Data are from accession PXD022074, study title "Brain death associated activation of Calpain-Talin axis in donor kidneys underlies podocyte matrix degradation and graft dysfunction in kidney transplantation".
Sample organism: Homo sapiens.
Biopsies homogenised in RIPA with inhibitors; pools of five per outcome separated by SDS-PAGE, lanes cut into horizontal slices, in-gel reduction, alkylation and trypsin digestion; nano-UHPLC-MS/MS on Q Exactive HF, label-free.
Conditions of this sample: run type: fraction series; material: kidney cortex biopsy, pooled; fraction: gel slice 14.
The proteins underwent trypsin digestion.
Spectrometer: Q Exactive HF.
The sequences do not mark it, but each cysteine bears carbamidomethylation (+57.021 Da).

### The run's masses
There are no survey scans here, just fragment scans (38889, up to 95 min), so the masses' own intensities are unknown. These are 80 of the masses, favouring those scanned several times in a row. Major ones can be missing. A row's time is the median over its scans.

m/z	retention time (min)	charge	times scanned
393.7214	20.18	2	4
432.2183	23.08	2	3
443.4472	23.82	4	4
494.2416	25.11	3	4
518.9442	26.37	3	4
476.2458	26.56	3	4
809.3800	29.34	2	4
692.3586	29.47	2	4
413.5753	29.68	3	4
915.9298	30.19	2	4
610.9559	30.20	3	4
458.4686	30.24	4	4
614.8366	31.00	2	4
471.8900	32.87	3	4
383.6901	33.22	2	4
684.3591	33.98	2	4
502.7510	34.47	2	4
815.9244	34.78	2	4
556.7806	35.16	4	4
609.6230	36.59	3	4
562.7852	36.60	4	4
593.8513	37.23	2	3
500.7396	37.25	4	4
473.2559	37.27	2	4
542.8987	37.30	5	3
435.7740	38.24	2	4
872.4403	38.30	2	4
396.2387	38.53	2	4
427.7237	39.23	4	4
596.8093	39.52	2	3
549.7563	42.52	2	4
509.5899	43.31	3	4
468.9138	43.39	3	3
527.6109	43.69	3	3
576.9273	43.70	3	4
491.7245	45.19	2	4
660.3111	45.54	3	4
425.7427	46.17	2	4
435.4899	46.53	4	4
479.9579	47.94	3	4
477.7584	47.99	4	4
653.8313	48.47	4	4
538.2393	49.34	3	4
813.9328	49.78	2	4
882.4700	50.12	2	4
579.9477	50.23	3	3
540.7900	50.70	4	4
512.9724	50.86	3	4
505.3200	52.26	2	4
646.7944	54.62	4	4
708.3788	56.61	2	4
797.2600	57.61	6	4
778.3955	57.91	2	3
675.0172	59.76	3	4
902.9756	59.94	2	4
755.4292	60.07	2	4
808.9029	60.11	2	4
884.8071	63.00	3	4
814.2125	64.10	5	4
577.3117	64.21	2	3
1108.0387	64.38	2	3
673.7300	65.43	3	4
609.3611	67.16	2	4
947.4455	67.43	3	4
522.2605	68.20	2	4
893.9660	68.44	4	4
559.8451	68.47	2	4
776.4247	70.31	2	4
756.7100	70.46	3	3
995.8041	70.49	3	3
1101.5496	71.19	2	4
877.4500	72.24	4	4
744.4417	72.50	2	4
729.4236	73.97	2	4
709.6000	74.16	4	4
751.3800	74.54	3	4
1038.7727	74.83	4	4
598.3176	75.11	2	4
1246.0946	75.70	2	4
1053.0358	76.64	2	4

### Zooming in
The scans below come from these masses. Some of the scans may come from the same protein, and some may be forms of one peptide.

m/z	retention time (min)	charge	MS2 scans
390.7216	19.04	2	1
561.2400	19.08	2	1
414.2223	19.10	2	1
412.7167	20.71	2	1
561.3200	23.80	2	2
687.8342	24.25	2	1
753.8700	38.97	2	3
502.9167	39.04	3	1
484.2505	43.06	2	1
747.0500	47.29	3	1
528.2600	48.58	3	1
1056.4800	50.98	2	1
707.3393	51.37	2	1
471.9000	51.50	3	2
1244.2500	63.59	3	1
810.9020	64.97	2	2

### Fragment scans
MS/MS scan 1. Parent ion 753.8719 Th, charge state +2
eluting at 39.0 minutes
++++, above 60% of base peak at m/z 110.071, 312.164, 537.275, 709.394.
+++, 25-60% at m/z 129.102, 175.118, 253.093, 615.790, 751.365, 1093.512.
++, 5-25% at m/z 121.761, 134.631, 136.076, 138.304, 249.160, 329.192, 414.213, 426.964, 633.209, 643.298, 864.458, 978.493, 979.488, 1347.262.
Marked peaks: 110.07 Imm-H, 537.28 y4, 751.37 y6, 615.79 y10²⁺, 253.09 internal HD, 1093.51 y9, 175.12 y1, 136.08 Imm-Y, 414.21 b3, 864.46 y7, 978.49 y8, 249.16 a2
Best hit: YLHDNIVDYAQR, probability 0.99

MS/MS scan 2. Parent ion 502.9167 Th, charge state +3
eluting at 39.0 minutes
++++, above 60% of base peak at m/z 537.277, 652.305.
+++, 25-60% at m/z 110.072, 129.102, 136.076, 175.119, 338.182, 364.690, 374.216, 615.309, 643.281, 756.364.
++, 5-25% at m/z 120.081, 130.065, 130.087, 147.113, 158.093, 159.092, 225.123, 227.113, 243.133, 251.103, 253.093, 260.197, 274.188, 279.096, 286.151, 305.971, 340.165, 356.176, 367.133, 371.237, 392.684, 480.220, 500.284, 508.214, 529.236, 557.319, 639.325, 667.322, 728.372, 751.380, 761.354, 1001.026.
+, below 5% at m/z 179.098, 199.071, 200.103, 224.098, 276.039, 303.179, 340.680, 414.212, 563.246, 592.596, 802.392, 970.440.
Same neutral mass as scan 1, in a different charge state and at about the same time. Shared peaks include scan 1's b3, y1, y4 and y6.
Marked peaks: 652.31 y5, 537.28 y4, 175.12 y1, 643.28 b5, 136.08 Imm-Y, 110.07 Imm-H, 756.36 b6, 374.22 y3, 367.13 internal HDN, 480.22 internal LHDN, 251.10 internal DY-CO, 253.09 internal HD, 158.09 y1-NH3, 751.38 y6, 279.10 internal DY, 286.15 y2-NH3, 728.37 a6, 529.24 b4, 179.10 y3-NH3²⁺, 303.18 y2, 200.10 internal AQ, 414.21 b3
Best hit: YLHDNIVDYAQR, probability 0.99

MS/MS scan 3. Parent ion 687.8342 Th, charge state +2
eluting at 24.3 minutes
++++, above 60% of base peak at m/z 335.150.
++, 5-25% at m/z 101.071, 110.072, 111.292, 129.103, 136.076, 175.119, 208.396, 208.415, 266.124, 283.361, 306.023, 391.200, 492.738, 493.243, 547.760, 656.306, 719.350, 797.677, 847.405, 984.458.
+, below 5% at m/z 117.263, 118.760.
Marked peaks: 335.15 y2, 984.46 y8, 847.41 y7, 719.35 y6, 136.08 Imm-Y, 110.07 Imm-H, 101.07 Imm-Q, 266.12 internal QH, 656.31 b5, 493.24 y8²⁺ 13C, 175.12 y1, 492.74 y8²⁺, 391.20 b3
Best hit: VYQHQVVAN[Deamidated]CR, probability 0.99

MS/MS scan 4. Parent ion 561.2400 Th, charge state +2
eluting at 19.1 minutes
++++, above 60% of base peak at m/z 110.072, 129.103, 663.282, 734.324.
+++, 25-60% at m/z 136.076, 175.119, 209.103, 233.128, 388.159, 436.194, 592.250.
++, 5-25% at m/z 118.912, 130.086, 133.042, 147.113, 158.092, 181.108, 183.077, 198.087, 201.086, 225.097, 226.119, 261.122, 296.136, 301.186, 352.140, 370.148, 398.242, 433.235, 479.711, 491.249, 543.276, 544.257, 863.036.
Marked peaks: 110.07 Imm-H, 734.32 y7, 663.28 y6, 436.19 y8²⁺, 175.12 y1, 592.25 y5, 388.16 b3, 209.10 internal HA, 136.08 Imm-Y, 225.10 internal SH, 479.71 y9²⁺, 370.15 b3-H2O, 158.09 y1-NH3, 296.14 internal SHA, 133.04 Imm-C(cam), 181.11 internal HA-CO
Best hit: YSHAAGECAR, probability 0.90

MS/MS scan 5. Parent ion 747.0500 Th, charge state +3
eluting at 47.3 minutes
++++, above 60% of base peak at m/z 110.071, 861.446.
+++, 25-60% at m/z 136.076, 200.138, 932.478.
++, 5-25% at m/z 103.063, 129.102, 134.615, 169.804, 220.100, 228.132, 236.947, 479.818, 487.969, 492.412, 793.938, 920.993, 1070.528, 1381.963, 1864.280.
Marked peaks: 110.07 Imm-H, 861.45 y7, 932.48 y8, 200.14 a2, 136.08 Imm-Y, 1070.53 b9, 228.13 b2
Best hit: NLDGQKEWVHVAPLPDTYR at M+1, probability 0.60

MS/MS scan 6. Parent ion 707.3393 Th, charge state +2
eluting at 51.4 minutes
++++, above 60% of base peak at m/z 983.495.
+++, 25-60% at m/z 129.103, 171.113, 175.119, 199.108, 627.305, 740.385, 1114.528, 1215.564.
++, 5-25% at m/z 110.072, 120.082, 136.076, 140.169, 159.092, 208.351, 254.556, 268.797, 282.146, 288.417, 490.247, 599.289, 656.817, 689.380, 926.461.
Marked peaks: 983.50 y7, 175.12 y1, 171.11 a2, 199.11 b2, 1215.56 y9, 740.39 y5, 1114.53 y8, 627.31 y4, 110.07 Imm-H, 656.82 y10²⁺, 926.46 y6, 159.09 Imm-W, 490.25 y3, 282.15 b3-H2O, 599.29 y9-H2O²⁺
Best hit: TPTMGWLHWER, probability 0.99

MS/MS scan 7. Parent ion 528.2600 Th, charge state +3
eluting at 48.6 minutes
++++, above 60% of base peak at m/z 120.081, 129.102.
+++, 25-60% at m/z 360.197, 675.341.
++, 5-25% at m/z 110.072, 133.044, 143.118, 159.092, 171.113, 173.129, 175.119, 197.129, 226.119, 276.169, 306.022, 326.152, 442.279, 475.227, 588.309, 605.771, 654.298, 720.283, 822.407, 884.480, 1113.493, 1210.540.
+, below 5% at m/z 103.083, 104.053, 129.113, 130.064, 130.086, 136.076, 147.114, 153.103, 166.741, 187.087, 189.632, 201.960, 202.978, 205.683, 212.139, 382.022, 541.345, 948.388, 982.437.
Marked peaks: 120.08 Imm-F, 675.34 y6, 360.20 y3, 475.23 y4, 175.12 y1, 654.30 y11²⁺, 822.41 y7, 588.31 y5, 605.77 y10²⁺, 326.15 internal PPM, 1210.54 y10, 276.17 b2, 1113.49 y9, 720.28 internal PPMCFS, 133.04 Imm-C(cam), 982.44 y8, 104.05 Imm-M, 129.11 Imm-R
Best hit: FKPPMCFSLDNAR, probability 0.90

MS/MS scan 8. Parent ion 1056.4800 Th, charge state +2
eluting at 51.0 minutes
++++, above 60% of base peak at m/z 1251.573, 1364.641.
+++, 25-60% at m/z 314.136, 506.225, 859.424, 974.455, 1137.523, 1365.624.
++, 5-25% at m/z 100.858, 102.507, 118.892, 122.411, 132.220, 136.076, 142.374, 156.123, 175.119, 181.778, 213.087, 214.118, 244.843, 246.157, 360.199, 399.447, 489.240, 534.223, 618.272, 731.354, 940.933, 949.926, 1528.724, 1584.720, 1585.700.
Marked peaks: nothing assigned
Best hit: unknown

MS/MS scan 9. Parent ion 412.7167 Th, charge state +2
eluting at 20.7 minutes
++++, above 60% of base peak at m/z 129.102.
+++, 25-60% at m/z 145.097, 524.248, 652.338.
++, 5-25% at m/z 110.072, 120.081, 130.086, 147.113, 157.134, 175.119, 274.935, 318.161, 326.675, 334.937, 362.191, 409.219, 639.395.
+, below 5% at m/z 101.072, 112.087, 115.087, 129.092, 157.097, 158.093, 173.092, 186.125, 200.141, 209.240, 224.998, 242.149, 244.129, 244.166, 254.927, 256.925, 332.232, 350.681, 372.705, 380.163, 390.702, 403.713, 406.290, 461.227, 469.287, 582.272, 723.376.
Marked peaks: 524.25 y4, 145.10 a2, 652.34 y5, 409.22 y3, 175.12 y1, 326.68 y5²⁺, 318.16 y5-NH3²⁺, 120.08 Imm-F, 362.19 y6²⁺, 173.09 b2, 723.38 y6, 158.09 y1-NH3, 403.71 p-H2O²⁺, 200.14 internal AK, 112.09 Imm-R-NH3, 244.13 internal KD
Best hit: TAKDSFR, probability 0.99

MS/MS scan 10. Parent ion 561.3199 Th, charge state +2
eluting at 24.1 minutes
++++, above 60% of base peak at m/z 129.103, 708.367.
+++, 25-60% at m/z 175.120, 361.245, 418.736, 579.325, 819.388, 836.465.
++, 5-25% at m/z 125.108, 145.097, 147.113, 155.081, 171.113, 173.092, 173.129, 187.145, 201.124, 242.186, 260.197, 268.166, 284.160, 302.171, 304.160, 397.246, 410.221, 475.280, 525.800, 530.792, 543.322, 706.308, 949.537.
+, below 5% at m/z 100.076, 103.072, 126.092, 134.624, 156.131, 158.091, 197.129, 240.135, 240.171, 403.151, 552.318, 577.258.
Marked peaks: 708.37 y5, 836.47 y6, 175.12 y1, 579.33 y4, 418.74 y6²⁺, 525.80 y8²⁺, 949.54 y7, 242.19 internal LK, 475.28 y7²⁺, 268.17 b3-H2O, 145.10 a2, 173.09 b2, 543.32 b5, 410.22 y6-NH3²⁺, 397.25 b4-NH3, 304.16 y2, 155.08 b2-H2O, 552.32 p-H2O²⁺, 158.09 y1-NH3
Best hit: ATLKEFKER, probability 0.99

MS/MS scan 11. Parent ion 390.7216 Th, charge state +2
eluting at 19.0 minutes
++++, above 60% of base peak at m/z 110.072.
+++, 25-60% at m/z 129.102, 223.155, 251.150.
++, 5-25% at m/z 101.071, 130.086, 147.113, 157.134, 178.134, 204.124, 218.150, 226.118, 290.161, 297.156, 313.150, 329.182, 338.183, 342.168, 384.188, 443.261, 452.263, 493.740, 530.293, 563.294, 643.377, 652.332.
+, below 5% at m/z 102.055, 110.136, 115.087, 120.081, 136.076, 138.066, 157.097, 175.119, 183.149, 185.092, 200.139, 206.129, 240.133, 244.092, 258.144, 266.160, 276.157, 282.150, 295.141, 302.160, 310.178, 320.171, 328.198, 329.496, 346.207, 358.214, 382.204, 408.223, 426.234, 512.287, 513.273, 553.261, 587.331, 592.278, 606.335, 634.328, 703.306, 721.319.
Marked peaks: 110.07 Imm-H, 223.16 a2, 129.10 y1-H2O, 251.15 b2, 530.29 y5, 147.11 y1, 130.09 y1-NH3, 443.26 y4, 338.18 b3, 218.15 y2, 226.12 internal PQ, 643.38 y6, 101.07 Imm-Q, 384.19 internal SPQA, 563.29 b5, 329.18 y3-NH3, 297.16 internal PQA, 313.15 internal SPQ, 512.29 y5-H2O, 320.17 b3-H2O, 295.14 internal SPQ-H2O, 282.15 b5²⁺, 200.14 y2-H2O, 185.09 internal SP, 346.21 y3, 157.10 internal SP-CO, 606.34 a6, 634.33 b6, 426.23 y4-NH3, 328.20 y3-H2O
Best hit: HISPQAK, probability 0.99

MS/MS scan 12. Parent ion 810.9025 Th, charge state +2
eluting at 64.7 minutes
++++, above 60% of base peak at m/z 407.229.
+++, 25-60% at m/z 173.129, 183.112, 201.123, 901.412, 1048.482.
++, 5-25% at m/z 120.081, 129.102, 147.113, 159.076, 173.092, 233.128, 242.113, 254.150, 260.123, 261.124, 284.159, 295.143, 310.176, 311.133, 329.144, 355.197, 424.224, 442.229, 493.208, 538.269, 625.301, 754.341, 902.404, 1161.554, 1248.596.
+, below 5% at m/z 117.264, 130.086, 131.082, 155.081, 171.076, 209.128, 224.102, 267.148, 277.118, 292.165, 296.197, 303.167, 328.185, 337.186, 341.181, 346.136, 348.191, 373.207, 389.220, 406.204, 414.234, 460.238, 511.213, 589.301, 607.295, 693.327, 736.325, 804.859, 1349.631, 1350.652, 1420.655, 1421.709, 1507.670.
Marked peaks: 407.23 y3, 183.11 b2-H2O, 1048.48 y8, 901.41 y7, 173.13 a2, 201.12 b2, 254.15 b3-H2O, 242.11 internal SAT-H2O, 625.30 y5, 442.23 b5-H2O, 310.18 y2, 233.13 internal PY-CO, 1248.60 y10, 147.11 y1, 261.12 internal PY, 538.27 y4, 754.34 y6, 1161.55 y9, 120.08 Imm-F, 295.14 internal FF, 173.09 internal AT, 129.10 y1-H2O, 159.08 internal SA, 260.12 internal SAT, 355.20 b4-H2O, 1349.63 y11, 130.09 y1-NH3, 277.12 internal FE, 267.15 internal FF-CO, 373.21 b4, 131.08 internal SA-CO, 292.17 y2-H2O, 607.30 y5-H2O, 460.24 b5, 155.08 internal AT-H2O, 736.33 y6-H2O, 389.22 y3-H2O, 348.19 internal SIF
Best hit: ISATSIFFESMPYK, probability 0.99

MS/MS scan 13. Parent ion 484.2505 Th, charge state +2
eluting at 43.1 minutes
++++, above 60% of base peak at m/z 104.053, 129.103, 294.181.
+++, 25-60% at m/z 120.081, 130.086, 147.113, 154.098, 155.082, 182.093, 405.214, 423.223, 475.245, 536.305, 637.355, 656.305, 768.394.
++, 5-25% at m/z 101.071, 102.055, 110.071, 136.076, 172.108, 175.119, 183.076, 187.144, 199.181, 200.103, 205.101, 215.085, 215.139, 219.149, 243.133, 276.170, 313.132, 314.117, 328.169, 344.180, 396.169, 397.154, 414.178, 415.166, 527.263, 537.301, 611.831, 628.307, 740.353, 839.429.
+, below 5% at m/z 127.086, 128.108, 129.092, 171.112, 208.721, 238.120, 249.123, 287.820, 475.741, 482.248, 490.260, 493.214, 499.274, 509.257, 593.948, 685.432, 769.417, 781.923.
Marked peaks: 129.10 y1-H2O, 294.18 y2, 104.05 Imm-M, 120.08 Imm-F, 147.11 y1, 637.36 y5, 656.31 b6-H2O, 475.25 p-H2O²⁺, 405.21 y3-H2O, 130.09 y1-NH3, 182.09 b2-H2O, 536.31 y4, 423.22 y3, 768.39 y6, 172.11 a2, 215.14 internal TL, 527.26 b5-H2O, 243.13 internal LE, 414.18 b4-H2O, 187.14 internal TL-CO, 313.13 b3-H2O, 314.12 b3-NH3, 415.17 b4-NH3, 101.07 a1, 200.10 b2, 276.17 y2-H2O, 839.43 y7, 344.18 internal TLE, 183.08 b2-NH3, 102.06 Imm-E, 475.74 p-NH3²⁺
Best hit: QAMTLEFK, probability 0.99

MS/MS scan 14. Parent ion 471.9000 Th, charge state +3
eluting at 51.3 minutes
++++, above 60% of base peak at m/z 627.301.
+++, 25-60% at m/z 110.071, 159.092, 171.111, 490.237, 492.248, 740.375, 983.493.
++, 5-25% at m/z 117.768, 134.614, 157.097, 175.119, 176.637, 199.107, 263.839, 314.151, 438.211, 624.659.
The same neutral mass as scan 6, in a different charge state and at about the same time. Recurring here: that scan's b2, y1, y3, y4, y5 and y7.
Marked peaks: 627.30 y4, 110.07 Imm-H, 490.24 y3, 983.49 y7, 740.38 y5, 159.09 Imm-W, 492.25 y7²⁺, 171.11 a2, 175.12 y1, 438.21 y10³⁺, 314.15 y4²⁺, 199.11 b2
Best hit: TPTMGWLHWER, probability 0.90

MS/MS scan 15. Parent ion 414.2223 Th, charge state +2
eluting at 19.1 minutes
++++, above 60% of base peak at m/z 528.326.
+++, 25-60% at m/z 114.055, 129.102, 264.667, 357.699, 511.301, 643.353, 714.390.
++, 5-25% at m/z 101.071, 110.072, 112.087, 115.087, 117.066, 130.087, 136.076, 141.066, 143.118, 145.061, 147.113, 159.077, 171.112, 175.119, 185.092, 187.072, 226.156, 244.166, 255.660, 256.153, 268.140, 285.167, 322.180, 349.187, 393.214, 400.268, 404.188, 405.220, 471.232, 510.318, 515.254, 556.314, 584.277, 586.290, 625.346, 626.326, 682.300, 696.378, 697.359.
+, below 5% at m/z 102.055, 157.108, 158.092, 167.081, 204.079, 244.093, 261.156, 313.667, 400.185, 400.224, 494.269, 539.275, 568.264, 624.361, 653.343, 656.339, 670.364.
Marked peaks: 528.33 y4, 643.35 y5, 714.39 y6, 114.06 b1, 357.70 y6²⁺, 129.10 y1-H2O, 264.67 y4²⁺, 511.30 y4-NH3, 256.15 y4-NH3²⁺, 244.17 y2, 185.09 b2, 322.18 y5²⁺, 187.07 internal AD, 400.27 y3, 285.17 internal QR, 147.11 y1, 471.23 internal ADQR, 130.09 y1-NH3, 626.33 y5-NH3, 159.08 internal AD-CO, 405.22 p-H2O²⁺, 510.32 y4-H2O, 584.28 b5, 112.09 Imm-R-NH3, 697.36 y6-NH3, 696.38 y6-H2O, 226.16 y2-H2O, 101.07 Imm-Q, 349.19 y6-NH3²⁺, 625.35 y5-H2O, 167.08 b2-H2O, 313.67 y5-NH3²⁺, 244.09 internal DQ
Best hit: [Acetyl]-AADQRPK, probability 0.99

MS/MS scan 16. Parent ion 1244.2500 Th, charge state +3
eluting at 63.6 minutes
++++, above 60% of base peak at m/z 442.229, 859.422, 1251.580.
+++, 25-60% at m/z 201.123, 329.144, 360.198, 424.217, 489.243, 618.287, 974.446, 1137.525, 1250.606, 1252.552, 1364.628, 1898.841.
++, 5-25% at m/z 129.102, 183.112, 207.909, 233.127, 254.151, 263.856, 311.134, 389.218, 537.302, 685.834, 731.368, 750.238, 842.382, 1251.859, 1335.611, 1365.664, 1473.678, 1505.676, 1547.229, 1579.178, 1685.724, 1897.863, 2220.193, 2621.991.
Marked peaks: 1251.58 y10, 859.42 y7, 442.23 b5-H2O, 489.24 y4, 974.45 y8, 1137.53 y9, 1250.61 y21²⁺, 201.12 b2, 1364.63 y11, 360.20 y3, 618.29 y5, 1473.68 y25-CH4SO²⁺, 389.22 internal PYK, 1579.18 y26²⁺, 731.37 y6, 254.15 b3-H2O, 1897.86 y16, 1505.68 y25²⁺, 183.11 b2-H2O
Best hit: ISATSIFFESM[Oxidation]PYKVN[Deamidated]PDTGYINYDQLEENAR at M+1, probability 0.55; alternatively ISATSIFFESM[Oxidation]PYKVNPDTGYIN[Deamidated]YDQLEENAR at M+1, probability 0.30

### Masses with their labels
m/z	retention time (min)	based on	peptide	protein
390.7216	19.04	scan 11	HISPQAK	GLA
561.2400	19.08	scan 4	YSHAAGECAR	CLEC18A (or a close relative)
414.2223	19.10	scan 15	[Acetyl]-AADQRPK	PHYKPL
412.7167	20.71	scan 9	TAKDSFR	CLEC18A (or a close relative)
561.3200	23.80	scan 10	ATLKEFKER	SHMT1
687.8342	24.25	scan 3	VYQHQVVAN[Deamidated]CR	SHMT1
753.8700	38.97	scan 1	YLHDNIVDYAQR	PHYKPL
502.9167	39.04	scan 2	YLHDNIVDYAQR	PHYKPL
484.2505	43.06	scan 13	QAMTLEFK	SHMT1
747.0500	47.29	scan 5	NLDGQKEWVHVAPLPDTYR at M+1 (uncertain)	PHYKPL, if the peptide is right
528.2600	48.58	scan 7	FKPPMCFSLDNAR	PHYKPL
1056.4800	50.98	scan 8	unknown	-
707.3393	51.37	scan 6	TPTMGWLHWER	GLA
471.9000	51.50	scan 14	TPTMGWLHWER	GLA
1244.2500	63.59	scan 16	ISATSIFFESM[Oxidation]PYKVN[Deamidated]PDTGYINYDQLEENAR at M+1 (uncertain)	SHMT1
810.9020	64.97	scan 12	ISATSIFFESMPYK	SHMT1 (or a close relative)

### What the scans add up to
- Scans 1, 2, 7 and 15: 3 peptides of 5-phosphohydroxy-L-lysine phospho-lyase (PHYKPL, Q8IUZ5). These scans cover residues 2-8, 84-95 and 411-423 of its 450 residues. Scan 5 may belong here too.
- Scans 3, 10, 12, 13 and 16: 5 peptides of Serine hydroxymethyltransferase, cytosolic (SHMT1, P34896). These scans cover residues 160-191, 318-336 and 443-451 of its 483 residues. 1 of the peptides could also come from a close relative.
- Scans 4 and 9: 2 peptides of C-type lectin domain family 18 member A (CLEC18A, A5D8T8). These scans cover residues 134-143 and 377-383 of its 446 residues. Each could also come from a close relative.
- Scans 6, 11 and 14: 2 peptides of Alpha-galactosidase A (GLA, P06280). These scans cover residues 39-49 and 302-308 of its 429 residues.